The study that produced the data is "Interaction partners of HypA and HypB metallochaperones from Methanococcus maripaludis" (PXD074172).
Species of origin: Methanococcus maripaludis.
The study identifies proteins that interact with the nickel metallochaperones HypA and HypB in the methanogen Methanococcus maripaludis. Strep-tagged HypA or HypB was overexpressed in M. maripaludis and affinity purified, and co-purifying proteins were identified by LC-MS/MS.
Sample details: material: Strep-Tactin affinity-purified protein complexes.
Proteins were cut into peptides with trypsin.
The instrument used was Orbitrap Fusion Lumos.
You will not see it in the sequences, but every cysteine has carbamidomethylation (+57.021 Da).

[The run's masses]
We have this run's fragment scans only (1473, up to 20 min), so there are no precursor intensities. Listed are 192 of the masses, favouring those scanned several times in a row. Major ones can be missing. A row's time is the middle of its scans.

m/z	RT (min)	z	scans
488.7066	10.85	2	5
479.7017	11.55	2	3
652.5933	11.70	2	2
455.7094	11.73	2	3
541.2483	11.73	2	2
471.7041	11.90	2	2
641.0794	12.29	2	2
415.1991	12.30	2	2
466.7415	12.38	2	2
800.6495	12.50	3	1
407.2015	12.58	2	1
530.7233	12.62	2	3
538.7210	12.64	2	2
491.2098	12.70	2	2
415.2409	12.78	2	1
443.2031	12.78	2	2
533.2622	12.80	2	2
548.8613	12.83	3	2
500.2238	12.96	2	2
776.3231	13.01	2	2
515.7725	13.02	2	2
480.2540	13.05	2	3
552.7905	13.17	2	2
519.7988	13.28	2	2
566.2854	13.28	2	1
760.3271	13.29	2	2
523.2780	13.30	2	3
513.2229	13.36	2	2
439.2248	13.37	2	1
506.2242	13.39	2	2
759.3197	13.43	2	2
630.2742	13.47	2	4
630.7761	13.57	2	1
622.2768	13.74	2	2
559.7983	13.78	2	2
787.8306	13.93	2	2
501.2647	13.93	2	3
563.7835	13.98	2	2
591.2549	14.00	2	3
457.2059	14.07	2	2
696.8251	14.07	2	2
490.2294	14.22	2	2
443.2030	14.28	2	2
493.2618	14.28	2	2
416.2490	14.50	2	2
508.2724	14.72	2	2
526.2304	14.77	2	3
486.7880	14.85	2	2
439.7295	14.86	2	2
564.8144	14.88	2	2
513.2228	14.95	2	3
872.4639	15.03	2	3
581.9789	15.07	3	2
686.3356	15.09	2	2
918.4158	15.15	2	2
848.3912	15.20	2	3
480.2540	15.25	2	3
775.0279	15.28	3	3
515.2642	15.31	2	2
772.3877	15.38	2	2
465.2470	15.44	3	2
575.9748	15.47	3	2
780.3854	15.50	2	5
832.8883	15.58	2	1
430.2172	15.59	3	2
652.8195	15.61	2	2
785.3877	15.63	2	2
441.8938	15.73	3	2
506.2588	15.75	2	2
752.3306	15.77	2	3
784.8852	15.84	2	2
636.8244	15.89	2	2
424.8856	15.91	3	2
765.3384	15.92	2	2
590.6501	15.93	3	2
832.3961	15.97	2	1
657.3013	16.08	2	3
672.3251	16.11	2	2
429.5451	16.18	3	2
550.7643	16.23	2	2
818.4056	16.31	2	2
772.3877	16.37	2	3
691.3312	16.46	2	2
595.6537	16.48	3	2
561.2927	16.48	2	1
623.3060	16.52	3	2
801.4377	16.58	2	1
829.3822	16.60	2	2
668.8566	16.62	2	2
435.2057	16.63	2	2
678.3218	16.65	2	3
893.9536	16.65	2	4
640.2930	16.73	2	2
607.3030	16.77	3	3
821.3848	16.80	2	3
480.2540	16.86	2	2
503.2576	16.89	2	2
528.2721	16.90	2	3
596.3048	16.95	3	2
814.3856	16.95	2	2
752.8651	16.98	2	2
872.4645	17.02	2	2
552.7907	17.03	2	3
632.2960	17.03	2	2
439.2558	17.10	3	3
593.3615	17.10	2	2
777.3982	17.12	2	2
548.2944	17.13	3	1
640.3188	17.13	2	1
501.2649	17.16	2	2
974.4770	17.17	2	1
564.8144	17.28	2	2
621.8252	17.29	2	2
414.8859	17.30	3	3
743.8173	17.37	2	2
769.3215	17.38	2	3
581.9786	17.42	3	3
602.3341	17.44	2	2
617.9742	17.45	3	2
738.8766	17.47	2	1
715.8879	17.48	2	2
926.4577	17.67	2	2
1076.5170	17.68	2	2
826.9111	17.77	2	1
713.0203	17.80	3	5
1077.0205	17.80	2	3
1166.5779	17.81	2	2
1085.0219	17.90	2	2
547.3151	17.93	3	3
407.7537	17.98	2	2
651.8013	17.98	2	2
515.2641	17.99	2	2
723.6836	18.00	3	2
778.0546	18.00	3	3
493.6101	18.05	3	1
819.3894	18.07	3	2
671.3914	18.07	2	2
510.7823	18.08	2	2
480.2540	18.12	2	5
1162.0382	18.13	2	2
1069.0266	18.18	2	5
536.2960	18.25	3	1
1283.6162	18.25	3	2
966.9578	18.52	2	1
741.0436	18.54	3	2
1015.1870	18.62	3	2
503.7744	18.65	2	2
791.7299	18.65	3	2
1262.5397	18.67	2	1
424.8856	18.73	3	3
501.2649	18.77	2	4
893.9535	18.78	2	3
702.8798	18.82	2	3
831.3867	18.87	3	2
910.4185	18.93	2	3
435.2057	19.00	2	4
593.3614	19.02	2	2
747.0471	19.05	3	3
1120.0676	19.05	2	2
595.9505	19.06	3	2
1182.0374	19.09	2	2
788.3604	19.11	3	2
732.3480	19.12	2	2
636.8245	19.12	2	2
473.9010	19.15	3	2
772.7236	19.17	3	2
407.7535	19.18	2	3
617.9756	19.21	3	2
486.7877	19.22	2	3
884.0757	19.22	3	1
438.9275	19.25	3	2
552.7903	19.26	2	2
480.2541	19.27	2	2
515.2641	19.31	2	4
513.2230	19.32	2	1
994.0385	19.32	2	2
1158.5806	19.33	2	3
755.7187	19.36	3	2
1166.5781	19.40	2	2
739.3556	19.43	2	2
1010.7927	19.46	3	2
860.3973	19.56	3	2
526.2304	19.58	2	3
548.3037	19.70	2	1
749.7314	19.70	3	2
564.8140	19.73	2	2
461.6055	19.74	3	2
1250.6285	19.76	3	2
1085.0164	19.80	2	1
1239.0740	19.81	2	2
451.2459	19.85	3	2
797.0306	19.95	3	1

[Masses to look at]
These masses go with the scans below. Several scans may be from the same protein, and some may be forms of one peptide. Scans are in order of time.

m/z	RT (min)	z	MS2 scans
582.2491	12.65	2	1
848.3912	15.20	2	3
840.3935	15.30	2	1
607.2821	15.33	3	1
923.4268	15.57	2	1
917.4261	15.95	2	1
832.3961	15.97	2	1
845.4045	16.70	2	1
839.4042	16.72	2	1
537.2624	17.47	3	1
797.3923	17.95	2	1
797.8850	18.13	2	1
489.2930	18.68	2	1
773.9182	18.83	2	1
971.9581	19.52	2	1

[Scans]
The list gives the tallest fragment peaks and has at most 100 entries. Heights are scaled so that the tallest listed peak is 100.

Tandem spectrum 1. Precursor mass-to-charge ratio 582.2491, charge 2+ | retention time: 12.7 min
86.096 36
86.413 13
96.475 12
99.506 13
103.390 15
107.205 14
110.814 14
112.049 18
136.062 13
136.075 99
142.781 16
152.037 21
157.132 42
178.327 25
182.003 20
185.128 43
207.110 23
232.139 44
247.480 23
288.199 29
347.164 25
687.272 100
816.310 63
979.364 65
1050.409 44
First choice: IAYEAD[Dehydrated]GDDGR
Confidence in the match: 40%
Not ruled out: IAYEADGD[Dehydrated]DGR, 40%
Localization is not certain.
Matched peaks for the first candidate: 86.096 = immonium L/I | 136.075 = immonium Y | 157.132 = a_2 | 185.128 = b_2 | 232.139 = y_2 | 347.164 = y_3 | 687.272 = y_7 | 816.310 = y_8 | 979.364 = y_9 | 1050.409 = y_10

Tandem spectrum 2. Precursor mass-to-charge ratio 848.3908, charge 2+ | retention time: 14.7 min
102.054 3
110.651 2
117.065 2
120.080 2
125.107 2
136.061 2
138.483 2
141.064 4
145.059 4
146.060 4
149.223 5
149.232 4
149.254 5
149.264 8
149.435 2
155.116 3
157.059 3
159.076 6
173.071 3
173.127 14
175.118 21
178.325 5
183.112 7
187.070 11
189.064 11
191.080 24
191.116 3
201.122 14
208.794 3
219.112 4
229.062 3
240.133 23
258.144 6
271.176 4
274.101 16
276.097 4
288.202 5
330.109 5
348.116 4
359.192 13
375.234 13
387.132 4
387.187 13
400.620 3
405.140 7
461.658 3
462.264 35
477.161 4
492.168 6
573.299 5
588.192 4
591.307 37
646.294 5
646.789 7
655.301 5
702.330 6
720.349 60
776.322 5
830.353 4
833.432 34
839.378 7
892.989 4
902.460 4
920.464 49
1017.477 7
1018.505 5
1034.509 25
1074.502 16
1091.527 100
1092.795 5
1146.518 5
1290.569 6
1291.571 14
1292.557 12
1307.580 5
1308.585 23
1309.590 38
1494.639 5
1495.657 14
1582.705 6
First choice: LSGEW[Dioxidation]GNSIEESSLR
Confidence in the match: 90%
Not ruled out: -
Matched peaks: 102.054 = immonium E | 117.065 = internal SG-CO | 145.059 = internal SG | 159.076 = internal GE-CO | 173.127 = a_2 | 175.118 = y_1 | 183.112 = b_2-H2O | 187.070 = internal GE | 201.122 = b_2 | 240.133 = b_3-H2O | 258.144 = b_3 | 271.176 = y_2-NH3 | 274.101 = internal SGE | 276.097 = internal W[Dioxidation]G | 288.202 = y_2 | 330.109 = internal EW[Dioxidation]-H2O | 348.116 = internal EW[Dioxidation] | 359.192 = a_4 | 375.234 = y_3 | 387.187 = b_4 | 405.140 = internal GEW[Dioxidation] | 462.264 = y_4 | 492.168 = internal SGEW[Dioxidation] | 573.299 = y_5-H2O | 591.307 = y_5 | 646.294 = y_11-H2O²⁺ | 646.789 = y_11-NH3²⁺ | 655.301 = y_11²⁺ | 720.349 = y_6 | 776.322 = b_7 | 833.432 = y_7 | 839.378 = precursor-H2O²⁺ | 902.460 = y_8-H2O | 920.464 = y_8 | 1017.477 = y_9-NH3 | 1034.509 = y_9 | 1074.502 = y_10-NH3 | 1091.527 = y_10 | 1292.557 = y_11-NH3 | 1309.590 = y_11 | 1495.657 = y_13 | 1582.705 = y_14

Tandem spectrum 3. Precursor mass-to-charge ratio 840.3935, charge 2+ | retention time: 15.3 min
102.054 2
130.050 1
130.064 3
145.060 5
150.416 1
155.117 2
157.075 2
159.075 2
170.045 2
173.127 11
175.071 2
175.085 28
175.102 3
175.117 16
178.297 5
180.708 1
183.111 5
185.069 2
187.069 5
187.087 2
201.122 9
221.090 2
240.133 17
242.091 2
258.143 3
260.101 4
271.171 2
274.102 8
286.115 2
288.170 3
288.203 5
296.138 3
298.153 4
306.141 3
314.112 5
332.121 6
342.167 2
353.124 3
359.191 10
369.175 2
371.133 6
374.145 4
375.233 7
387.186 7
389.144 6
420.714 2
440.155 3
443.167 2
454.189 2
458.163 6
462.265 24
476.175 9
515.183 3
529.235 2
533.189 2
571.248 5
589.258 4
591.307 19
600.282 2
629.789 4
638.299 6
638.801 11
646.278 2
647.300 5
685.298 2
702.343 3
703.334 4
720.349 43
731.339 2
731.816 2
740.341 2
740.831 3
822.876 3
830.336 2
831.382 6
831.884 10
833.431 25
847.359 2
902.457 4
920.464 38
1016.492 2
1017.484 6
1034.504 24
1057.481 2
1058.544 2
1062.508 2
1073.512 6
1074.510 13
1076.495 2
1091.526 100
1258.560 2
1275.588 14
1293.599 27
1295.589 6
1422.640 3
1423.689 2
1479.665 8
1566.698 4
Compared with scan 2, the neutral mass is about 15.99 Da lighter. Recurring here: scan 2's y_3, y_4, y_5, y_6, y_7, y_8, y_9 and y_10. Moved by the same mass, divided by the ion's charge: that scan's y_11 to 1293.599, y_11²⁺ to 647.300, y_13 to 1479.665, y_14 to 1566.698.
First choice: LSGEW[Oxidation]GNSIEESSLR
Confidence in the match: 90%
Not ruled out: -
Matched peaks: 102.054 = immonium E | 145.060 = internal SG | 159.075 = internal GE-CO | 173.127 = a_2 | 175.071 = internal SS | 175.117 = y_1 | 183.111 = b_2-H2O | 187.069 = internal GE | 201.122 = b_2 | 240.133 = b_3-H2O | 258.143 = b_3 | 260.101 = internal W[Oxidation]G | 271.171 = y_2-NH3 | 274.102 = internal SGE | 288.203 = y_2 | 314.112 = internal EW[Oxidation]-H2O | 332.121 = internal EW[Oxidation] | 359.191 = a_4 | 369.175 = b_4-H2O | 371.133 = internal GEW[Oxidation]-H2O | 374.145 = internal W[Oxidation]GN | 375.233 = y_3 | 387.186 = b_4 | 389.144 = internal GEW[Oxidation] | 462.265 = y_4 | 476.175 = internal SGEW[Oxidation] | 571.248 = b_5-H2O | 589.258 = b_5 | 591.307 = y_5 | 638.299 = y_11-H2O²⁺ | 646.278 = b_6 | 647.300 = y_11²⁺ | 702.343 = y_6-H2O | 720.349 = y_6 | 731.816 = y_13-NH3²⁺ | 740.341 = y_13²⁺ | 830.336 = b_8-NH3 | 831.382 = precursor-H2O²⁺ | 831.884 = precursor-NH3²⁺ | 833.431 = y_7 | 847.359 = b_8 | 902.457 = y_8-H2O | 920.464 = y_8 | 1016.492 = y_9-H2O | 1017.484 = y_9-NH3 | 1034.504 = y_9 | 1073.512 = y_10-H2O | 1074.510 = y_10-NH3 | 1091.526 = y_10 | 1275.588 = y_11-H2O | 1293.599 = y_11 | 1422.640 = y_12 | 1479.665 = y_13 | 1566.698 = y_14

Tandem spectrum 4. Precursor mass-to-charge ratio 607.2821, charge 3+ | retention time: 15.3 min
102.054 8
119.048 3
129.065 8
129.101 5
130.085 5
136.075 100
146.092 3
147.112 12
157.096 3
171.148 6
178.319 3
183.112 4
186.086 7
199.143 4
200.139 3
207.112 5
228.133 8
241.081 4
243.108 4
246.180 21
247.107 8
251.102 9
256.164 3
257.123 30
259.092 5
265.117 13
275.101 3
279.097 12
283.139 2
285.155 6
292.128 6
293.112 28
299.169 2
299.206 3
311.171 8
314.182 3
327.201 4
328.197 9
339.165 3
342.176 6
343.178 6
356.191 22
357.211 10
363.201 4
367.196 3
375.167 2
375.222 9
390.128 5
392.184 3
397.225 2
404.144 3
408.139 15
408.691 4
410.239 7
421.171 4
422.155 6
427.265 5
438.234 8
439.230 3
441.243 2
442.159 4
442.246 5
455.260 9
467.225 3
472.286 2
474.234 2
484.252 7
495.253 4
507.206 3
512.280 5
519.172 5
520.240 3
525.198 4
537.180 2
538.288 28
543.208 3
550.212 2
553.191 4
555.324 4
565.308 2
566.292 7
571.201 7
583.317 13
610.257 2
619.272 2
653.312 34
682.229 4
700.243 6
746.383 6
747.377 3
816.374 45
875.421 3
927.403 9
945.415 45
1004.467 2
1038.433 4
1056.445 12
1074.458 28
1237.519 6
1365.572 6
First choice: AGQVVGAYEEYDYEVK
Confidence in the match: 99%
Not ruled out: -
Matched peaks: 102.054 = immonium E | 129.065 = b_2 | 129.101 = y_1-H2O | 130.085 = y_1-NH3 | 136.075 = immonium Y | 147.112 = y_1 | 157.096 = internal VG | 171.148 = internal VV-CO | 186.086 = internal GQ | 199.143 = internal VV | 200.139 = internal QV-CO | 228.133 = internal QV | 241.081 = internal EE-H2O | 246.180 = y_2 | 251.102 = internal YD-CO | 256.164 = internal VVG | 257.123 = b_3 | 259.092 = internal EE | 265.117 = internal YE-CO | 275.101 = internal YE-H2O | 279.097 = internal YD | 285.155 = internal GQV | 292.128 = internal GAY | 293.112 = internal YE | 327.201 = internal QVV | 328.197 = a_4 | 339.165 = b_4-NH3 | 356.191 = b_4 | 357.211 = y_3-H2O | 375.222 = y_3 | 390.128 = internal EYD-H2O | 404.144 = internal YEE-H2O | 408.139 = internal EYD | 408.691 = y_6²⁺ | 421.171 = internal GAYE | 422.155 = internal YEE | 427.265 = a_5 | 438.234 = b_5-NH3 | 442.159 = internal YDY | 455.260 = b_5 | 495.253 = b_6-NH3 | 507.206 = internal DYEV | 512.280 = b_6 | 537.180 = internal EEYD | 538.288 = y_4 | 555.324 = a_7 | 565.308 = b_7-H2O | 566.292 = b_7-NH3 | 571.201 = internal EYDY | 583.317 = b_7 | 610.257 = y_9-H2O²⁺ | 653.312 = y_5 | 746.383 = b_8 | 816.374 = y_6 | 875.421 = b_9 | 927.403 = y_7-H2O | 945.415 = y_7 | 1004.467 = b_10 | 1056.445 = y_8-H2O | 1074.458 = y_8 | 1237.519 = y_9 | 1365.572 = y_11

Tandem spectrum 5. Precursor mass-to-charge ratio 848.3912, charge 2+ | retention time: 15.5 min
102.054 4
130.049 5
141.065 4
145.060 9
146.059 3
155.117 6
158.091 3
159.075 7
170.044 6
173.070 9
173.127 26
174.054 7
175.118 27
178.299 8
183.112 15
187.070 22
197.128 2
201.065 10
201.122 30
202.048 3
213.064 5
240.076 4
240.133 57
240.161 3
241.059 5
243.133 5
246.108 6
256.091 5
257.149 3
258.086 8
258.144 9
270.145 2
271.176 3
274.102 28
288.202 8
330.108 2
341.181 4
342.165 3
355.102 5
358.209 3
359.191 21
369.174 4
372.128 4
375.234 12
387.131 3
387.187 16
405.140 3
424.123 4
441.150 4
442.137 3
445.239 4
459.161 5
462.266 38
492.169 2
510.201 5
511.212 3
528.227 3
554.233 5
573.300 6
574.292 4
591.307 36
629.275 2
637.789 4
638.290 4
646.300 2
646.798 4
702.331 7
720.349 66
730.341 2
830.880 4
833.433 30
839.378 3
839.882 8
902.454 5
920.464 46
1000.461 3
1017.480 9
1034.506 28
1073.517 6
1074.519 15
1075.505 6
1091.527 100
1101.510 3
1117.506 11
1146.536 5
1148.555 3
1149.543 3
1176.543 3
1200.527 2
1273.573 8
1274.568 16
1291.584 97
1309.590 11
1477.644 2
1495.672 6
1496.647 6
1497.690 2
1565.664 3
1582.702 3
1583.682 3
Same precursor as scan 2. Shared peaks include that scan's y_6, y_7, y_8, y_9, y_10, y_11, y_13 and y_14.
First choice: LSGEW[Dioxidation]GNSIEESSLR
Confidence in the match: 90%
Not ruled out: -
Matched peaks: 102.054 = immonium E | 145.060 = internal SG | 158.091 = y_1-NH3 | 159.075 = internal GE-CO | 173.127 = a_2 | 175.118 = y_1 | 183.112 = b_2-H2O | 187.070 = internal GE | 201.122 = b_2 | 240.133 = b_3-H2O | 243.133 = internal IE | 256.091 = internal SGE-H2O | 258.144 = b_3 | 271.176 = y_2-NH3 | 274.102 = internal SGE | 288.202 = y_2 | 358.209 = y_3-NH3 | 359.191 = a_4 | 369.174 = b_4-H2O | 375.234 = y_3 | 387.131 = internal GEW[Dioxidation]-H2O | 387.187 = b_4 | 405.140 = internal GEW[Dioxidation] | 445.239 = y_4-NH3 | 462.266 = y_4 | 492.169 = internal SGEW[Dioxidation] | 573.300 = y_5-H2O | 591.307 = y_5 | 646.300 = y_11-H2O²⁺ | 720.349 = y_6 | 833.433 = y_7 | 839.378 = precursor-H2O²⁺ | 839.882 = precursor-NH3²⁺ | 902.454 = y_8-H2O | 920.464 = y_8 | 1017.480 = y_9-NH3 | 1034.506 = y_9 | 1073.517 = y_10-H2O | 1091.527 = y_10 | 1291.584 = y_11-H2O | 1309.590 = y_11 | 1477.644 = y_13-H2O | 1495.672 = y_13 | 1565.664 = y_14-NH3 | 1582.702 = y_14

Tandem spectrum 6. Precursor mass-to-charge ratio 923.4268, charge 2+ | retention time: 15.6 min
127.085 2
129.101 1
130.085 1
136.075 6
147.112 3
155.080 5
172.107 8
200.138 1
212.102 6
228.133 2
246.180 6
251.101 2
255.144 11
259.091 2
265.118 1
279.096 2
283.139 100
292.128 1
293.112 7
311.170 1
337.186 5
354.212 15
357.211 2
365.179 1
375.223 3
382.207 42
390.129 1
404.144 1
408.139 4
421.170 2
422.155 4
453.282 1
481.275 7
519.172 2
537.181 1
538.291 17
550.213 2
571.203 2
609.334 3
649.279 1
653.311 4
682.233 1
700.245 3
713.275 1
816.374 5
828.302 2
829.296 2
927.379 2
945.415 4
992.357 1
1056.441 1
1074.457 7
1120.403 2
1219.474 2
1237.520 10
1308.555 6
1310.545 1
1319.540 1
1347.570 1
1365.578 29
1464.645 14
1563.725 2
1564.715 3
Relative to scan 4, the neutral mass is about 26.01 Da heavier. Shared peaks include scan 4's y_2, y_3, y_5, y_6, y_7, y_8, y_9 and y_11. Moved by the same mass: scan 4's b_2 to 155.080, b_3 to 283.139, b_4 to 382.207, b_5 to 481.275, b_6 to 538.291.
First choice: [Delta:H(2)C(2)]-AGQVVGAYEEYDYEVK
Confidence in the match: 85%
Not ruled out: -
Matched peaks: 127.085 = a_2 | 129.101 = y_1-H2O | 130.085 = y_1-NH3 | 136.075 = immonium Y | 147.112 = y_1 | 155.080 = b_2 | 200.138 = internal QV-CO | 228.133 = internal QV | 246.180 = y_2 | 251.101 = internal YD-CO | 255.144 = a_3 | 259.091 = internal EE | 265.118 = internal YE-CO | 279.096 = internal YD | 283.139 = b_3 | 292.128 = internal GAY | 293.112 = internal YE | 354.212 = a_4 | 357.211 = y_3-H2O | 365.179 = b_4-NH3 | 375.223 = y_3 | 382.207 = b_4 | 390.129 = internal EYD-H2O | 404.144 = internal YEE-H2O | 408.139 = internal EYD | 421.170 = internal GAYE | 422.155 = internal YEE | 453.282 = a_5 | 481.275 = b_5 | 537.181 = internal EEYD | 538.291 = b_6 | 571.203 = internal EYDY | 609.334 = b_7 | 653.311 = y_5 | 816.374 = y_6 | 945.415 = y_7 | 1056.441 = y_8-H2O | 1074.457 = y_8 | 1237.520 = y_9 | 1347.570 = y_11-H2O | 1365.578 = y_11 | 1464.645 = y_12 | 1563.725 = y_13

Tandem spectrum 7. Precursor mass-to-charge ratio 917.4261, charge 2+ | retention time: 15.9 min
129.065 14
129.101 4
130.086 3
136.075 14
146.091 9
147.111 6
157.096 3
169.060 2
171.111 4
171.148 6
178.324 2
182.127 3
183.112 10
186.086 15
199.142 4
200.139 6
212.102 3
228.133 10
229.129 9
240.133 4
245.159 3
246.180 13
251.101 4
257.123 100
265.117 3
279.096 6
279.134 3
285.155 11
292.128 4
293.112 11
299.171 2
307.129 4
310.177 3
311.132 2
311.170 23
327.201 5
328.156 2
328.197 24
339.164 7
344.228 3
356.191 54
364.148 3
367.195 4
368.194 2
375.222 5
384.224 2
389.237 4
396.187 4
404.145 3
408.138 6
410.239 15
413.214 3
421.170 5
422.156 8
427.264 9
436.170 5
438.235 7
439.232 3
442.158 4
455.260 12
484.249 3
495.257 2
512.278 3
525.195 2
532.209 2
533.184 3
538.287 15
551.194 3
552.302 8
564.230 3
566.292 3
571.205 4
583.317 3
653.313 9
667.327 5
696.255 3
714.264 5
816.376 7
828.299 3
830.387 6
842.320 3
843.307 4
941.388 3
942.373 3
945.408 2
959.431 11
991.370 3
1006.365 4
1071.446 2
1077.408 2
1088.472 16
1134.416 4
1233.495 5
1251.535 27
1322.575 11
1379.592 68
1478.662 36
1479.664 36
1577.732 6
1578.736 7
First choice: AGQVVGAYEE[Methyl]YDYEVK
Confidence in the match: 45%
Not ruled out: AGQVVGAYEEYD[Methyl]YEVK, 25%; AGQVVGAYEEYDYE[Methyl]VK, 15%; AGQVVGAYE[Methyl]EYDYEVK, 5%
Localization is not certain.
Matched peaks for the first candidate: 129.065 = b_2 | 129.101 = y_1-H2O | 130.086 = y_1-NH3 | 136.075 = immonium Y | 147.111 = y_1 | 157.096 = internal VG | 171.148 = internal VV-CO | 186.086 = internal GQ | 199.142 = internal VV | 200.139 = internal QV-CO | 228.133 = internal QV | 229.129 = a_3 | 246.180 = y_2 | 251.101 = internal YD-CO | 257.123 = b_3 | 265.117 = internal YE-CO | 279.096 = internal YD | 279.134 = internal E[Methyl]Y-CO | 285.155 = internal GQV | 292.128 = internal GAY | 293.112 = internal YE | 307.129 = internal E[Methyl]Y | 327.201 = internal QVV | 328.197 = a_4 | 339.164 = b_4-NH3 | 356.191 = b_4 | 364.148 = internal AYE | 375.222 = y_3 | 384.224 = internal GQVV | 404.145 = internal E[Methyl]YD-H2O | 408.138 = internal DYE | 421.170 = internal GAYE | 422.156 = internal E[Methyl]YD | 427.264 = a_5 | 436.170 = internal YEE[Methyl] | 438.235 = b_5-NH3 | 442.158 = internal YDY | 455.260 = b_5 | 495.257 = b_6-NH3 | 512.278 = b_6 | 538.287 = y_4 | 551.194 = internal EE[Methyl]YD | 566.292 = b_7-NH3 | 571.205 = internal YDYE | 583.317 = b_7 | 653.313 = y_5 | 816.376 = y_6 | 959.431 = y_7 | 1071.446 = y_8-NH3 | 1088.472 = y_8 | 1251.535 = y_9 | 1322.575 = y_10 | 1379.592 = y_11 | 1478.662 = y_12 | 1479.664 = y_12 iso1 | 1577.732 = y_13 | 1578.736 = y_13 iso1

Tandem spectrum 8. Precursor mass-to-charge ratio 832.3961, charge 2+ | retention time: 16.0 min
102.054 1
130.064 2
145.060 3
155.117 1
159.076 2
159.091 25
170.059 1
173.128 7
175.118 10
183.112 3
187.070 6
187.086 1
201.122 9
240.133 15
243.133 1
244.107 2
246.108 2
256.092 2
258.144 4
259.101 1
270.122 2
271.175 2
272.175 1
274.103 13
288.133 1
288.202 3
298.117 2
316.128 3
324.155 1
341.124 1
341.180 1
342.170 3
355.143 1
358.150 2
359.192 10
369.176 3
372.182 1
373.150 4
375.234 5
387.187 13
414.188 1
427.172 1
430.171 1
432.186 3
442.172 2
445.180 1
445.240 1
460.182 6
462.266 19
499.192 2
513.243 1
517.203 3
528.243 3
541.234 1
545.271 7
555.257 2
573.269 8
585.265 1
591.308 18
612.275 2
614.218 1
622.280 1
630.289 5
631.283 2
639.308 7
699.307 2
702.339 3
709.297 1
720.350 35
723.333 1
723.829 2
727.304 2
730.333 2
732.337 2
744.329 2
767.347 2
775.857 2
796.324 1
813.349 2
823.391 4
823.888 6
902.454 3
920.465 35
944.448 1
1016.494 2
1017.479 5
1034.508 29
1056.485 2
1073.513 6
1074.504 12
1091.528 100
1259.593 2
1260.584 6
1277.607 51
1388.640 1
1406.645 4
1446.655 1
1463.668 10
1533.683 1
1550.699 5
Relative to scan 3, this peptide measures about 15.99 Da lighter. Shared peaks include that scan's y_2, y_3, y_4, y_5, y_6, y_8, y_9 and y_10. Moved by the same mass, divided by the ion's charge: that scan's b_5 to 573.269, b_6 to 630.289, y_11 to 1277.607, y_11²⁺ to 639.308, y_12 to 1406.645.
First choice: LSGEWGNSIEESSLR
Confidence in the match: 99%
Not ruled out: -
Matched peaks: 102.054 = immonium E | 145.060 = internal SG | 159.076 = internal GE-CO | 159.091 = immonium W | 173.128 = a_2 | 175.118 = y_1 | 183.112 = b_2-H2O | 187.070 = internal GE | 201.122 = b_2 | 240.133 = b_3-H2O | 243.133 = internal IE | 244.107 = internal WG | 256.092 = internal SGE-H2O | 258.144 = b_3 | 259.101 = internal GNS | 271.175 = y_2-NH3 | 274.103 = internal SGE | 288.133 = internal EW-CO | 288.202 = y_2 | 298.117 = internal EW-H2O | 316.128 = internal EW | 358.150 = internal WGN | 359.192 = a_4 | 369.176 = b_4-H2O | 373.150 = internal GEW | 375.234 = y_3 | 387.187 = b_4 | 430.171 = internal GEWG | 445.180 = internal WGNS | 445.240 = y_4-NH3 | 460.182 = internal SGEW | 462.266 = y_4 | 545.271 = a_5 | 555.257 = b_5-H2O | 573.269 = b_5 | 591.308 = y_5 | 612.275 = b_6-H2O | 630.289 = b_6 | 639.308 = y_11²⁺ | 702.339 = y_6-H2O | 720.350 = y_6 | 723.333 = y_13-H2O²⁺ | 723.829 = y_13-NH3²⁺ | 727.304 = b_7-NH3 | 732.337 = y_13²⁺ | 744.329 = b_7 | 767.347 = y_14-NH3²⁺ | 775.857 = y_14²⁺ | 813.349 = b_8-H2O | 823.391 = precursor-H2O²⁺ | 823.888 = precursor-NH3²⁺ | 902.454 = y_8-H2O | 920.465 = y_8 | 944.448 = b_9 | 1016.494 = y_9-H2O | 1017.479 = y_9-NH3 | 1034.508 = y_9 | 1073.513 = y_10-H2O | 1074.504 = y_10-NH3 | 1091.528 = y_10 | 1259.593 = y_11-H2O | 1260.584 = y_11-NH3 | 1277.607 = y_11 | 1388.640 = y_12-H2O | 1406.645 = y_12 | 1446.655 = y_13-NH3 | 1463.668 = y_13 | 1533.683 = y_14-NH3 | 1550.699 = y_14

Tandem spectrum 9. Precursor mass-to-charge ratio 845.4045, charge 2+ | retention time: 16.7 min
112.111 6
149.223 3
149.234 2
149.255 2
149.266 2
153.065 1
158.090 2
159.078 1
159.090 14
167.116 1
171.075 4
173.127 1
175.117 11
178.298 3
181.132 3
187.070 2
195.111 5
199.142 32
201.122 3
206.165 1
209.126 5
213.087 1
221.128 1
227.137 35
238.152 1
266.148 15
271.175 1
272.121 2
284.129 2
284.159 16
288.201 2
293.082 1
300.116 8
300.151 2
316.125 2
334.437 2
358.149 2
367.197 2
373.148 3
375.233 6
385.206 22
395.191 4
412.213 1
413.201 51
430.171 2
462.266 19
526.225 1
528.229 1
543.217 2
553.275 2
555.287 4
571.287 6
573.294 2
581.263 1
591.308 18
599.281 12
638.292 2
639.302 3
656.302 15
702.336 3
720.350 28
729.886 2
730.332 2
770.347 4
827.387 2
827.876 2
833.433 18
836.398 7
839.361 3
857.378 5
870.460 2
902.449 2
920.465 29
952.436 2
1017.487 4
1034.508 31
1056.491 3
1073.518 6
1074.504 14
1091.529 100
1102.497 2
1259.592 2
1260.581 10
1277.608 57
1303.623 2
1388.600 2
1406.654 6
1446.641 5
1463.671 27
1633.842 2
Relative to scan 8, the neutral mass is about 26.02 Da heavier. Shared peaks include scan 8's y_6, y_8, y_9, y_10, y_11, y_11²⁺, y_12 and y_13. Shifted by that mass: scan 8's b_2 to 227.137, b_3 to 284.159, b_4 to 413.201, b_5 to 599.281, b_6 to 656.302.
First choice: [Delta:H(2)C(2)]-LSGEWGNSIEESSLR
Confidence in the match: 85%
Not ruled out: -
Matched peaks: 112.111 = a_1 | 158.090 = y_1-NH3 | 159.090 = immonium W | 173.127 = internal SI-CO | 175.117 = y_1 | 187.070 = internal GE | 199.142 = a_2 | 201.122 = internal SI | 209.126 = b_2-H2O | 227.137 = b_2 | 266.148 = b_3-H2O | 271.175 = y_2-NH3 | 284.159 = b_3 | 288.201 = y_2 | 316.125 = internal EW | 358.149 = internal WGN | 373.148 = internal GEW | 375.233 = y_3 | 385.206 = a_4 | 395.191 = b_4-H2O | 413.201 = b_4 | 430.171 = internal GEWG | 462.266 = y_4 | 571.287 = a_5 | 573.294 = y_5-H2O | 591.308 = y_5 | 599.281 = b_5 | 638.292 = b_6-H2O | 639.302 = y_11²⁺ | 656.302 = b_6 | 702.336 = y_6-H2O | 720.350 = y_6 | 770.347 = b_7 | 833.433 = y_7 | 836.398 = precursor-H2O²⁺ | 839.361 = b_8-H2O | 857.378 = b_8 | 902.449 = y_8-H2O | 920.465 = y_8 | 1017.487 = y_9-NH3 | 1034.508 = y_9 | 1073.518 = y_10-H2O | 1074.504 = y_10-NH3 | 1091.529 = y_10 | 1259.592 = y_11-H2O | 1260.581 = y_11-NH3 | 1277.608 = y_11 | 1406.654 = y_12 | 1446.641 = y_13-NH3 | 1463.671 = y_13

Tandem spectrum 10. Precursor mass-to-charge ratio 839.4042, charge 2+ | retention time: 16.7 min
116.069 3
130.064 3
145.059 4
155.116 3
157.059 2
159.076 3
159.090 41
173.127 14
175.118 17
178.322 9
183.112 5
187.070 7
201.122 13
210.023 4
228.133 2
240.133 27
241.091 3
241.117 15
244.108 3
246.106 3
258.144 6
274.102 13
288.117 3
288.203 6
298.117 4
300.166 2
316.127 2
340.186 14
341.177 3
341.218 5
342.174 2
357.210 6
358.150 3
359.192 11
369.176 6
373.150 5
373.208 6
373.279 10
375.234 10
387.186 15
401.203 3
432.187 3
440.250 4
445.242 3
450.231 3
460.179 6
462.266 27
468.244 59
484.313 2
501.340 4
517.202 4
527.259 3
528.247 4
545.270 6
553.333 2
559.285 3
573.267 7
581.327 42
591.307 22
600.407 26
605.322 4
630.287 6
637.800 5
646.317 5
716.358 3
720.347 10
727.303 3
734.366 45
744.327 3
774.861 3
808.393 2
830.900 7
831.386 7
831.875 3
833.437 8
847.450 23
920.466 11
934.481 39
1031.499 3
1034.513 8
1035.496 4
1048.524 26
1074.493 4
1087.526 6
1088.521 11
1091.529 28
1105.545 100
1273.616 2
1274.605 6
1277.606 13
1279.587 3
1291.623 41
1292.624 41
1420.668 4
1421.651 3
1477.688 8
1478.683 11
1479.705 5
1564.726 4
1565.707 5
Compared with scan 8, this peptide measures about 14.02 Da heavier. Recurring here: that scan's b_5, b_6, b_7, y_1, y_2, y_3, y_4 and y_5. Moved by the same mass: that scan's y_6 to 734.366, y_8 to 934.481, y_9 to 1048.524, y_10 to 1105.545, y_11 to 1291.623.
First choice: LSGEWGNSIE[Methyl]ESSLR
Confidence in the match: 70%
Not ruled out: LSGEWGNSIEE[Methyl]SSLR, 20%
Localization is not certain.
Matched peaks for the first candidate: 145.059 = internal SG | 159.076 = internal GE-CO | 159.090 = immonium W | 173.127 = a_2 | 175.118 = y_1 | 183.112 = b_2-H2O | 187.070 = internal GE | 201.122 = b_2 | 240.133 = b_3-H2O | 244.108 = internal WG | 258.144 = b_3 | 274.102 = internal SGE | 288.203 = y_2 | 298.117 = internal EW-H2O | 316.127 = internal EW | 358.150 = internal WGN | 359.192 = a_4 | 369.176 = b_4-H2O | 373.150 = internal GEW | 375.234 = y_3 | 387.186 = b_4 | 445.242 = y_4-NH3 | 460.179 = internal SGEW | 462.266 = y_4 | 545.270 = a_5 | 573.267 = b_5 | 591.307 = y_5 | 630.287 = b_6 | 637.800 = y_11-NH3²⁺ | 646.317 = y_11²⁺ | 716.358 = y_6-H2O | 727.303 = b_7-NH3 | 734.366 = y_6 | 744.327 = b_7 | 830.900 = precursor-NH3²⁺ | 847.450 = y_7 | 934.481 = y_8 | 1031.499 = y_9-NH3 | 1048.524 = y_9 | 1088.521 = y_10-NH3 | 1105.545 = y_10 | 1273.616 = y_11-H2O | 1274.605 = y_11-NH3 | 1291.623 = y_11 | 1292.624 = y_11 iso1 | 1420.668 = y_12 | 1477.688 = y_13 | 1478.683 = y_13 iso1 | 1564.726 = y_14

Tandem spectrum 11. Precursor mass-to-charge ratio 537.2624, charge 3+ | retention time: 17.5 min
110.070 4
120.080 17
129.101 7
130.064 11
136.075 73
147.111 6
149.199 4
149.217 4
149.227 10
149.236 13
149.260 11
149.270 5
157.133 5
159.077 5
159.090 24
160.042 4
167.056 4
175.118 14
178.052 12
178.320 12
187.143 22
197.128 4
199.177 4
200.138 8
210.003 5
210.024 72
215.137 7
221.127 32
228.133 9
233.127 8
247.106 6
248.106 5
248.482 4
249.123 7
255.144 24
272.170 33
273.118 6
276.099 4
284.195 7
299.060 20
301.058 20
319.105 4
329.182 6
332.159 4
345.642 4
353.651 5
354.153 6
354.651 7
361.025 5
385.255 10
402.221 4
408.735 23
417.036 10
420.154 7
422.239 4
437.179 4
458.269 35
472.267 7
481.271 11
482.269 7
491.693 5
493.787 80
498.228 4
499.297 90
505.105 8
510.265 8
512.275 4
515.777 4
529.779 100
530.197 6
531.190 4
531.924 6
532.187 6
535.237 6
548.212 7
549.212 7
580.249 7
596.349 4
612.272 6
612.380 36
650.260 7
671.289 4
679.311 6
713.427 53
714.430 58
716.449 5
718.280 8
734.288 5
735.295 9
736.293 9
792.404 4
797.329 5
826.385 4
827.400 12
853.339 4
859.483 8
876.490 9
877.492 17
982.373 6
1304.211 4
First choice: TGNM[Oxidation]QWYTINLPR
Confidence in the match: 50%
Not ruled out: TGNM[Oxidation]QWYTLNLPR, 50%
These differ only by I and L, which have the same mass.
Matched peaks for the first candidate: 136.075 = immonium Y | 159.077 = b_2 | 159.090 = immonium W | 175.118 = y_1 | 255.144 = y_2-NH3 | 272.170 = y_2 | 273.118 = b_3 | 319.105 = internal GNM[Oxidation] | 329.182 = internal TIN | 385.255 = y_3 | 420.154 = b_4 | 482.269 = y_4-NH3 | 499.297 = y_4 | 530.197 = b_5-H2O | 531.190 = b_5-NH3 | 548.212 = b_5 | 612.380 = y_5 | 713.427 = y_6 | 734.288 = b_6 | 876.490 = y_7

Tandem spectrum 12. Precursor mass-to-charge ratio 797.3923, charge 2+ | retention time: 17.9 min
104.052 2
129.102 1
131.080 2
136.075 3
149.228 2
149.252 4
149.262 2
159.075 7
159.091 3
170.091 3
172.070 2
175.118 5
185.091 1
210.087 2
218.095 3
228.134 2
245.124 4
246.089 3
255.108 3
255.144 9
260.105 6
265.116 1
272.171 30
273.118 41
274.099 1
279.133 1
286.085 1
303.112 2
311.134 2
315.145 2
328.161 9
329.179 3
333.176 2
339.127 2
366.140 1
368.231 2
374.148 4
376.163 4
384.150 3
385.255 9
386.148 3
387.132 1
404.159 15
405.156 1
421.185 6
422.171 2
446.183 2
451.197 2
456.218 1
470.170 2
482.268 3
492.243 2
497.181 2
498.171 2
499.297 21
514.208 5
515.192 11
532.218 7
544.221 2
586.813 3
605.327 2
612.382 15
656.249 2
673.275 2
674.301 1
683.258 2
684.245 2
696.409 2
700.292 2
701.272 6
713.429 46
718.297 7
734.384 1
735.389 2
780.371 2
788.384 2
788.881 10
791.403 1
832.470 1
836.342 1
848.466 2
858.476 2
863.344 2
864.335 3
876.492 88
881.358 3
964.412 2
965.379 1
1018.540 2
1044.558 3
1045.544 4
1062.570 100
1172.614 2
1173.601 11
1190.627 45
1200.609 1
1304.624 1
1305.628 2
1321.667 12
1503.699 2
First choice: TGNMQWYTINLPR
Confidence in the match: 50%
Not ruled out: TGNMQWYTLNLPR, 50%
These differ only by I and L, which have the same mass.
Matched peaks for the first candidate: 104.052 = immonium M | 131.080 = a_2 | 136.075 = immonium Y | 159.075 = b_2 | 159.091 = immonium W | 172.070 = internal GN | 175.118 = y_1 | 218.095 = internal NM-CO | 228.134 = internal IN | 245.124 = a_3 | 246.089 = internal NM | 255.108 = b_3-H2O | 255.144 = y_2-NH3 | 260.105 = internal MQ | 265.116 = internal YT | 272.171 = y_2 | 273.118 = b_3 | 303.112 = internal GNM | 315.145 = internal QW | 329.179 = internal TIN | 368.231 = y_3-NH3 | 374.148 = internal NMQ | 376.163 = a_4 | 385.255 = y_3 | 386.148 = b_4-H2O | 387.132 = b_4-NH3 | 404.159 = b_4 | 446.183 = internal MQW | 451.197 = internal WYT | 482.268 = y_4-NH3 | 492.243 = internal YTIN | 499.297 = y_4 | 514.208 = b_5-H2O | 515.192 = b_5-NH3 | 532.218 = b_5 | 586.813 = y_9-H2O²⁺ | 612.382 = y_5 | 696.409 = y_6-NH3 | 700.292 = b_6-H2O | 701.272 = b_6-NH3 | 713.429 = y_6 | 718.297 = b_6 | 788.384 = precursor-H2O²⁺ | 788.881 = precursor-NH3²⁺ | 858.476 = y_7-H2O | 863.344 = b_7-H2O | 864.335 = b_7-NH3 | 876.492 = y_7 | 881.358 = b_7 | 965.379 = b_8-NH3 | 1044.558 = y_8-H2O | 1045.544 = y_8-NH3 | 1062.570 = y_8 | 1172.614 = y_9-H2O | 1173.601 = y_9-NH3 | 1190.627 = y_9 | 1321.667 = y_10

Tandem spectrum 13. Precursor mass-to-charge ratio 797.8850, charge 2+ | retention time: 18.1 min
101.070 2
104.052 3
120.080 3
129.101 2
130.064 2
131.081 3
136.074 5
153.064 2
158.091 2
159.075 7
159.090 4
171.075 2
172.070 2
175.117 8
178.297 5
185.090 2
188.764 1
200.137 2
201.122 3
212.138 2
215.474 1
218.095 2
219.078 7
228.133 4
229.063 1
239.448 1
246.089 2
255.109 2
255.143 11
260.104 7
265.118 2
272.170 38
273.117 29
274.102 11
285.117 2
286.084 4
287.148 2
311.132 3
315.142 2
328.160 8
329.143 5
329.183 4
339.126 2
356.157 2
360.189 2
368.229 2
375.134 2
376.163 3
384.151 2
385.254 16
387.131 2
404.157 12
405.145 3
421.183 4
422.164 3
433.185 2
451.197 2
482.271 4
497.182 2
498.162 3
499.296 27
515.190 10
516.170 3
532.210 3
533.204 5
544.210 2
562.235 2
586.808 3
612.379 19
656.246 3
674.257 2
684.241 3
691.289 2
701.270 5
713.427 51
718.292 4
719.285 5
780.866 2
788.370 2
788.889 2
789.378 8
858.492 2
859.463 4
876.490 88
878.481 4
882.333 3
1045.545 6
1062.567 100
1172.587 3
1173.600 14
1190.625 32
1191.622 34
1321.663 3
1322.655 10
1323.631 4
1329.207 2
First choice: TGNMQ[Deamidated]WYTINLPR
Confidence in the match: 40%
Not ruled out: TGNMQ[Deamidated]WYTLNLPR, 40%; TGN[Deamidated]MQWYTINLPR, 20%
Matched peaks for the first candidate: 104.052 = immonium M | 131.081 = a_2 | 136.074 = immonium Y | 158.091 = y_1-NH3 | 159.075 = b_2 | 159.090 = immonium W | 172.070 = internal GN | 175.117 = y_1 | 200.137 = internal IN-CO | 218.095 = internal NM-CO | 228.133 = internal IN | 246.089 = internal NM | 255.109 = b_3-H2O | 255.143 = y_2-NH3 | 265.118 = internal YT | 272.170 = y_2 | 273.117 = b_3 | 368.229 = y_3-NH3 | 375.134 = internal NMQ[Deamidated] | 376.163 = a_4 | 385.254 = y_3 | 387.131 = b_4-NH3 | 404.157 = b_4 | 433.185 = internal WYT-H2O | 451.197 = internal WYT | 482.271 = y_4-NH3 | 499.296 = y_4 | 515.190 = b_5-H2O | 516.170 = b_5-NH3 | 533.204 = b_5 | 612.379 = y_5 | 701.270 = b_6-H2O | 713.427 = y_6 | 719.285 = b_6 | 789.378 = precursor-NH3²⁺ | 859.463 = y_7-NH3 | 876.490 = y_7 | 882.333 = b_7 | 1045.545 = y_8-NH3 | 1062.567 = y_8 | 1173.600 = y_9-H2O | 1191.622 = y_9 | 1322.655 = y_10

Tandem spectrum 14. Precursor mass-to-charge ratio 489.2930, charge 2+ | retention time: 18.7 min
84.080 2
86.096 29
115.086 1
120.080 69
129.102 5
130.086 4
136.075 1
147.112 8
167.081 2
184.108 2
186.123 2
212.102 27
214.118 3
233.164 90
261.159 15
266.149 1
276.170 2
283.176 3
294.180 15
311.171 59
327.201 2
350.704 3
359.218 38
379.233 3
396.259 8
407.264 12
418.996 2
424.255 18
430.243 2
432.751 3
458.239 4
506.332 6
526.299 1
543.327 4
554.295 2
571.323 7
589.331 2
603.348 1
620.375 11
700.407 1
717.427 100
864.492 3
First choice: LFPNVIFK
Confidence in the match: 99%
Not ruled out: -
Matched peaks: 84.080 = immonium K-NH3 | 86.096 = immonium L/I | 120.080 = immonium F | 129.102 = y_1-H2O | 130.086 = y_1-NH3 | 147.112 = y_1 | 184.108 = internal PN-CO | 186.123 = internal NV-CO | 212.102 = internal PN | 214.118 = internal NV | 233.164 = a_2 | 261.159 = b_2 | 276.170 = y_2-H2O | 294.180 = y_2 | 311.171 = internal PNV | 327.201 = internal NVI | 350.704 = y_6-NH3²⁺ | 359.218 = y_6²⁺ | 407.264 = y_3 | 424.255 = internal PNVI | 432.751 = y_7²⁺ | 458.239 = internal FPNV | 506.332 = y_4 | 543.327 = a_5 | 554.295 = b_5-NH3 | 571.323 = b_5 | 603.348 = y_5-NH3 | 620.375 = y_5 | 700.407 = y_6-NH3 | 717.427 = y_6 | 864.492 = y_7

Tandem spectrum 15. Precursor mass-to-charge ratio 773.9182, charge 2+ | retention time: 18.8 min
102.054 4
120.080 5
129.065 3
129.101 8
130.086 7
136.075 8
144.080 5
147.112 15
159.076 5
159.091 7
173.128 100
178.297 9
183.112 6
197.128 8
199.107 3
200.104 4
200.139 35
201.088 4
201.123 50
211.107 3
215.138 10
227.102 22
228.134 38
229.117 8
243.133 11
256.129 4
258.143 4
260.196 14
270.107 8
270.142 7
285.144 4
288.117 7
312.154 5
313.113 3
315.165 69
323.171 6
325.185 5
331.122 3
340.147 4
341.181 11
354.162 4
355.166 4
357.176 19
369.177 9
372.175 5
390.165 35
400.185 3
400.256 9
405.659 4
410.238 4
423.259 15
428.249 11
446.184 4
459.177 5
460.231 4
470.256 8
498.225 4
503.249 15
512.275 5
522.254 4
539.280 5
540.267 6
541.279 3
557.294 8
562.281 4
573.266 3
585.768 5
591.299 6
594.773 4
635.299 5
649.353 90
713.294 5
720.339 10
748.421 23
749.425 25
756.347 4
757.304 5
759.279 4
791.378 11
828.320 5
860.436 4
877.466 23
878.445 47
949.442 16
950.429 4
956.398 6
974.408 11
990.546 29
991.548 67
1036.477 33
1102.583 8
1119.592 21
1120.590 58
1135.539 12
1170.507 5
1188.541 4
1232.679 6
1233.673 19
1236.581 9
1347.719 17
First choice: SINLELEVPEYLK
Confidence in the match: 99%
Not ruled out: -
Matched peaks: 102.054 = immonium E | 129.101 = y_1-H2O | 130.086 = y_1-NH3 | 136.075 = immonium Y | 147.112 = y_1 | 173.128 = a_2 | 183.112 = b_2-H2O | 201.123 = b_2 | 260.196 = y_2 | 315.165 = b_3 | 354.162 = internal ELE-H2O | 357.176 = internal NLE | 372.175 = internal ELE | 390.165 = internal PEY | 400.256 = a_4 | 410.238 = b_4-H2O | 423.259 = y_3 | 428.249 = b_4 | 470.256 = internal INLE | 503.249 = internal PEYL | 539.280 = b_5-H2O | 540.267 = b_5-NH3 | 557.294 = b_5 | 649.353 = y_5 | 748.421 = y_6 | 860.436 = y_7-NH3 | 877.466 = y_7 | 990.546 = y_8 | 1119.592 = y_9 | 1232.679 = y_10

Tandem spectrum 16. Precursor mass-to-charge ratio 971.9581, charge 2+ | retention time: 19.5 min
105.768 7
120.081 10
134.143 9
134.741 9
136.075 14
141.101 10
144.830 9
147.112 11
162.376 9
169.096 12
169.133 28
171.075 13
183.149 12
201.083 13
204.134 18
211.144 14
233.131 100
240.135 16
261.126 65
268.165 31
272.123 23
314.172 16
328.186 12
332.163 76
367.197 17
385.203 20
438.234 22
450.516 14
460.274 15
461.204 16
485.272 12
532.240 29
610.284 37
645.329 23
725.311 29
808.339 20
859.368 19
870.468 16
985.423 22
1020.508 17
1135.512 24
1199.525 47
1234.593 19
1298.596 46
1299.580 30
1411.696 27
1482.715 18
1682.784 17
First choice: MIAESLVDVLM[Oxidation]DGDAYGK
Confidence in the match: 95%
Not ruled out: -
Matched peaks: 136.075 = immonium Y | 147.112 = y_1 | 204.134 = y_2 | 314.172 = internal IAE | 328.186 = internal LVD | 367.197 = y_3 | 438.234 = y_4 | 532.240 = b_5 | 610.284 = y_6 | 645.329 = b_6 | 725.311 = y_7 | 985.423 = y_9 | 1199.525 = y_11 | 1234.593 = y_12-CH4SO | 1298.596 = y_12 | 1411.696 = y_13

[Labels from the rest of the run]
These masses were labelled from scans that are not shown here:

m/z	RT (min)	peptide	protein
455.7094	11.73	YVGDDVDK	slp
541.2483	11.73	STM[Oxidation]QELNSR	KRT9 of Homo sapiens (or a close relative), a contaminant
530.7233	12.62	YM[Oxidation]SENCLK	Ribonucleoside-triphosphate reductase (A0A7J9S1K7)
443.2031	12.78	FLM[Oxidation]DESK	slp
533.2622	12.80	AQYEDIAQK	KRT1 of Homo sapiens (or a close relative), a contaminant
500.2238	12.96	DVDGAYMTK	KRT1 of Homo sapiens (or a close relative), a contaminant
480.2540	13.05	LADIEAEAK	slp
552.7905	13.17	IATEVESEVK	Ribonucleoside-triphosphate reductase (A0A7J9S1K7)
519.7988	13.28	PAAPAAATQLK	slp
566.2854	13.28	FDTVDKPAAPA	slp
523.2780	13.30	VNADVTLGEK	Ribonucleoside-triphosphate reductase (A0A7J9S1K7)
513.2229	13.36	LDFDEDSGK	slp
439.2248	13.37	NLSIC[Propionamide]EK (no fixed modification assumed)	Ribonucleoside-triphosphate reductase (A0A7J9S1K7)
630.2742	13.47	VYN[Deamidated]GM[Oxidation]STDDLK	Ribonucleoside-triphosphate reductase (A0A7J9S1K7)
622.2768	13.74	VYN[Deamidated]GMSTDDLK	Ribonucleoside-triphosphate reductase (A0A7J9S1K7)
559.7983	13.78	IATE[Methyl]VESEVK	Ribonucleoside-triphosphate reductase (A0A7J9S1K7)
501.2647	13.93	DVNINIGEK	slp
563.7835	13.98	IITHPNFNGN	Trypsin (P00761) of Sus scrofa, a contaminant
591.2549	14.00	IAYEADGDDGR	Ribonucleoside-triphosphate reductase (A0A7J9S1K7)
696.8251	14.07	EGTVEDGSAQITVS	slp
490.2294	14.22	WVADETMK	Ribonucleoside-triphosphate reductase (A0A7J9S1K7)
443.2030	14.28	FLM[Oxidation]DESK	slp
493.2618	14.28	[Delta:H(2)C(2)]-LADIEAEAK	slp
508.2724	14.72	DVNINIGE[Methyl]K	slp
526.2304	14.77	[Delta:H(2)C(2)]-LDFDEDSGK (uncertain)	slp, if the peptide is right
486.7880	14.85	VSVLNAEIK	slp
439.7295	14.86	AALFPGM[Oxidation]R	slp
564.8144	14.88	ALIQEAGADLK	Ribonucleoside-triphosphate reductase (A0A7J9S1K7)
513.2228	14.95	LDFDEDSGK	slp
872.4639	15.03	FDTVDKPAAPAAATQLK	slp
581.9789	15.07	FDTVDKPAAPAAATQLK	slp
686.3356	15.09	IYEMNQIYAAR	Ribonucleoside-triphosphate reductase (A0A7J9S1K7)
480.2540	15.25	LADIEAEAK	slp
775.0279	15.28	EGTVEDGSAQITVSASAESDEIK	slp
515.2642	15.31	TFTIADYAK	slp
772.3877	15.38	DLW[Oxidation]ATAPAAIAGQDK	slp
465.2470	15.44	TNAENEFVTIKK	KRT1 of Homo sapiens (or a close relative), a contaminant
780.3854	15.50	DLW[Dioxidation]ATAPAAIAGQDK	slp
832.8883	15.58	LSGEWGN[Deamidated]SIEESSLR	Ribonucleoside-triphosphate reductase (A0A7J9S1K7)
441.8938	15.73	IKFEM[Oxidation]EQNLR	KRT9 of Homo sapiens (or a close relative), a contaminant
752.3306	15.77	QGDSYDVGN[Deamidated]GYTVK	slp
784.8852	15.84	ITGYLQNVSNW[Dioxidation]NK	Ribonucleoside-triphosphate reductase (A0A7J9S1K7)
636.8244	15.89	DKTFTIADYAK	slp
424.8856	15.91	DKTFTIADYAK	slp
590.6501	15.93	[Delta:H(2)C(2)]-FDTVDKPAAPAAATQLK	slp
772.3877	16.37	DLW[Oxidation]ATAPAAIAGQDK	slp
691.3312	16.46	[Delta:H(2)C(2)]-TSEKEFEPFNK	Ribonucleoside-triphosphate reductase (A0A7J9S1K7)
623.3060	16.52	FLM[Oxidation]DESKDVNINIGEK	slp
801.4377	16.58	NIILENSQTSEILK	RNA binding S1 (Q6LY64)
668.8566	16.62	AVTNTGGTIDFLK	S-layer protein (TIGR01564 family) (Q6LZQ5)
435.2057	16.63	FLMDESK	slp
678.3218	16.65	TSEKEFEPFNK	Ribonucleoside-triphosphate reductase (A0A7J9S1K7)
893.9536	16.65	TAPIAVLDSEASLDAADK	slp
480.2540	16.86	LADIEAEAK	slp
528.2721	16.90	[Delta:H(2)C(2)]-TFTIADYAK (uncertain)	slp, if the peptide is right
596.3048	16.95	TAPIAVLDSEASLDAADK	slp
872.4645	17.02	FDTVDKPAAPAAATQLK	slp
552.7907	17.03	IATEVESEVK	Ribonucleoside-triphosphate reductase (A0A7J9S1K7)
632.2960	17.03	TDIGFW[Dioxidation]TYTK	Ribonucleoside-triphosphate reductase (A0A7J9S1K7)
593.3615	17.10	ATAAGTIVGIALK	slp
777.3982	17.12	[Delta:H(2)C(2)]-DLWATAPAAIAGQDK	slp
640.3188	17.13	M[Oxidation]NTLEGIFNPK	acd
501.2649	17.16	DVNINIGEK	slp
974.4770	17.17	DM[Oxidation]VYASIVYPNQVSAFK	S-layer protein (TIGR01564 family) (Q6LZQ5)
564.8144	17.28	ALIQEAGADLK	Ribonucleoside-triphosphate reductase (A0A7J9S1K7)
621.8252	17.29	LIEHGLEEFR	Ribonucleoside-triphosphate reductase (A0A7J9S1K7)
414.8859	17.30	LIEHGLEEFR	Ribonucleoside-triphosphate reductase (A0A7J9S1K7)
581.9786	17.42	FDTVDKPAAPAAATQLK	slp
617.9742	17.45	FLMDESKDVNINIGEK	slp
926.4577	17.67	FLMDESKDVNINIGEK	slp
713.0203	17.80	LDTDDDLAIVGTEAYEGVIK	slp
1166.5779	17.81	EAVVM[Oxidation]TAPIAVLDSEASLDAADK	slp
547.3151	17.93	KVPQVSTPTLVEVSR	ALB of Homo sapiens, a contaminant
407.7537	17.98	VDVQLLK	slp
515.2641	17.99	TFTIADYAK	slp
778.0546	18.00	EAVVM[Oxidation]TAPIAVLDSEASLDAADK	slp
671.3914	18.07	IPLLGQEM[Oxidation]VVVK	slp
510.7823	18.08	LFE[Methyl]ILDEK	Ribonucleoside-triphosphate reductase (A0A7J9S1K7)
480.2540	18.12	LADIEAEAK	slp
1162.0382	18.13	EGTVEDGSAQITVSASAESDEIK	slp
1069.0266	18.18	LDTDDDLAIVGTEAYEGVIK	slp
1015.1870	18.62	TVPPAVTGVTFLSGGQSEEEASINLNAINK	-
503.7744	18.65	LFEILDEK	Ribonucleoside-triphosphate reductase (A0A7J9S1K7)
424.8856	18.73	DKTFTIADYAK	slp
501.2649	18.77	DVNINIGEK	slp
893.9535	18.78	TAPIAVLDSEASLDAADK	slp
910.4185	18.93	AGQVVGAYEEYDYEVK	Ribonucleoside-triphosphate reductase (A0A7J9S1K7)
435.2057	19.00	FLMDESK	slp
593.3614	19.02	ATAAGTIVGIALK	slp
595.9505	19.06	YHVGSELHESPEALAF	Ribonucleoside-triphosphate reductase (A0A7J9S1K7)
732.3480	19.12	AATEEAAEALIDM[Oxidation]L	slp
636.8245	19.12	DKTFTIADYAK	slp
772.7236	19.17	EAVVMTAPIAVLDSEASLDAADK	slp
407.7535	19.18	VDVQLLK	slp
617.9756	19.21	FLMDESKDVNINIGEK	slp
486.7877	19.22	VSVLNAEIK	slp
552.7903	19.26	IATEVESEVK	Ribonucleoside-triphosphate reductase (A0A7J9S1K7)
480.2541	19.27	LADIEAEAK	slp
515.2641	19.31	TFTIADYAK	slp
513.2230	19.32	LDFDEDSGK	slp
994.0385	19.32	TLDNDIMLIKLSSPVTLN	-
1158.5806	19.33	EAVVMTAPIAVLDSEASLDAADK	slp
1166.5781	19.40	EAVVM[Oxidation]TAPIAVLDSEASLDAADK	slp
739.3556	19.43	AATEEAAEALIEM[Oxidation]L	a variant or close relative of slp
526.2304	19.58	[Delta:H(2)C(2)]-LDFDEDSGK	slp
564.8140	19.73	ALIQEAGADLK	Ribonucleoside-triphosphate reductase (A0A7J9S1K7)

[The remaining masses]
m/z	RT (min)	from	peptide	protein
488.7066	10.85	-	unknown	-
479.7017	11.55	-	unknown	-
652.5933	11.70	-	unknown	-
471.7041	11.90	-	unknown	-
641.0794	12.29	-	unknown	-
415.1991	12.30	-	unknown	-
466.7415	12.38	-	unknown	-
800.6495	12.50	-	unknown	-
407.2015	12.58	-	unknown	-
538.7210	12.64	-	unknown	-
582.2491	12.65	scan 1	IAYEAD[Dehydrated]GDDGR (site uncertain)	Ribonucleoside-triphosphate reductase (A0A7J9S1K7)
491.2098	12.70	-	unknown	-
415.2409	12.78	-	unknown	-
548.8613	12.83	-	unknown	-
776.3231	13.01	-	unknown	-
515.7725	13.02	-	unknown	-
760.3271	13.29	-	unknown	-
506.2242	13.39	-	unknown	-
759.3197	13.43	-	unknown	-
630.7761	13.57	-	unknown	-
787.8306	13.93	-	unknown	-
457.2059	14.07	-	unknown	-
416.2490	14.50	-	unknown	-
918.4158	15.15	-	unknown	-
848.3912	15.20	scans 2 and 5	LSGEW[Dioxidation]GNSIEESSLR	Ribonucleoside-triphosphate reductase (A0A7J9S1K7)
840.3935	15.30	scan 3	LSGEW[Oxidation]GNSIEESSLR	Ribonucleoside-triphosphate reductase (A0A7J9S1K7)
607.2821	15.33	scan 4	AGQVVGAYEEYDYEVK	Ribonucleoside-triphosphate reductase (A0A7J9S1K7)
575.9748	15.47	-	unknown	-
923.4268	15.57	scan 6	[Delta:H(2)C(2)]-AGQVVGAYEEYDYEVK	Ribonucleoside-triphosphate reductase (A0A7J9S1K7)
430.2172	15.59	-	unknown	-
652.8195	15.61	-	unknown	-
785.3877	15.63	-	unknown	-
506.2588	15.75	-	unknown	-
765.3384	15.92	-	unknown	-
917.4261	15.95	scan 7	AGQVVGAYEE[Methyl]YDYEVK (site uncertain)	Ribonucleoside-triphosphate reductase (A0A7J9S1K7)
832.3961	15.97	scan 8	LSGEWGNSIEESSLR	Ribonucleoside-triphosphate reductase (A0A7J9S1K7)
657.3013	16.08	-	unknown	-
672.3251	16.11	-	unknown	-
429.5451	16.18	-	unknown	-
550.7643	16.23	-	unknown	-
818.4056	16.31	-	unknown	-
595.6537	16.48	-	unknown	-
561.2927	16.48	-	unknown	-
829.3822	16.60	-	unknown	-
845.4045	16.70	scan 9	[Delta:H(2)C(2)]-LSGEWGNSIEESSLR	Ribonucleoside-triphosphate reductase (A0A7J9S1K7)
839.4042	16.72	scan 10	LSGEWGNSIE[Methyl]ESSLR (site uncertain)	Ribonucleoside-triphosphate reductase (A0A7J9S1K7)
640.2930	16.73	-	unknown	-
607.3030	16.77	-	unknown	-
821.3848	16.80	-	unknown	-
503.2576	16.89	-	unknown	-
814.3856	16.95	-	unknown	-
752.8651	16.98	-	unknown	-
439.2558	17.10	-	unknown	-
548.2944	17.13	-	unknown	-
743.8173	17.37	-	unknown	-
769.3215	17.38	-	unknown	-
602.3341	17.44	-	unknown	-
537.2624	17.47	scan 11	TGNM[Oxidation]QWYTINLPR (I or L uncertain)	Ribonucleoside-triphosphate reductase (A0A7J9S1K7)
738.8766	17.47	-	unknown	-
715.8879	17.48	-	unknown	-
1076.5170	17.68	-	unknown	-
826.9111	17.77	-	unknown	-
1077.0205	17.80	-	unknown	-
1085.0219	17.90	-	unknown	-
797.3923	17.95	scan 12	TGNMQWYTINLPR (I or L uncertain)	Ribonucleoside-triphosphate reductase (A0A7J9S1K7)
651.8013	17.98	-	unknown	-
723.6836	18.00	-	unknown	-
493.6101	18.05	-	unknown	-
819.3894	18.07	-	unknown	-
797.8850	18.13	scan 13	TGNMQ[Deamidated]WYTINLPR (site uncertain)	Ribonucleoside-triphosphate reductase (A0A7J9S1K7)
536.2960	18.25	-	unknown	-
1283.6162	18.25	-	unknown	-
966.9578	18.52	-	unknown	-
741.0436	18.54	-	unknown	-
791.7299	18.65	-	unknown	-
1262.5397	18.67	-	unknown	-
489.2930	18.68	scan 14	LFPNVIFK	Ribonucleoside-triphosphate reductase (A0A7J9S1K7)
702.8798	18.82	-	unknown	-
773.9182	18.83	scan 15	SINLELEVPEYLK	Ribonucleoside-triphosphate reductase (A0A7J9S1K7)
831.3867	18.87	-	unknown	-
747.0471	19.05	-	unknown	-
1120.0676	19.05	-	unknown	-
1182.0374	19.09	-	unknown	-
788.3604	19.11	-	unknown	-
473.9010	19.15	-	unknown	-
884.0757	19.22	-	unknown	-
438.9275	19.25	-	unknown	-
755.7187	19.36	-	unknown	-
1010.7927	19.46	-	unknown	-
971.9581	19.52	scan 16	MIAESLVDVLM[Oxidation]DGDAYGK	Ribonucleoside-triphosphate reductase (A0A7J9S1K7)
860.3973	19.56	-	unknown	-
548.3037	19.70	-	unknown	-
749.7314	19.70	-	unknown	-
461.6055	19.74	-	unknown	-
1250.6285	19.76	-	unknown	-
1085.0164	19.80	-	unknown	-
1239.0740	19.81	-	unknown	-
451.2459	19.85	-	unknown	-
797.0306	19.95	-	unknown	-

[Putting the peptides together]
- Scans 1, 2, 3, 4, 5, 6, 7, 8, 9, 10, 11, 12, 13, 14, 15 and 16: 7 peptides of Ribonucleoside-triphosphate reductase (HNP97_001646, A0A7J9S1K7). These scans cover residues 344-356, 363-396, 399-406 and 456-494 of its 770 residues.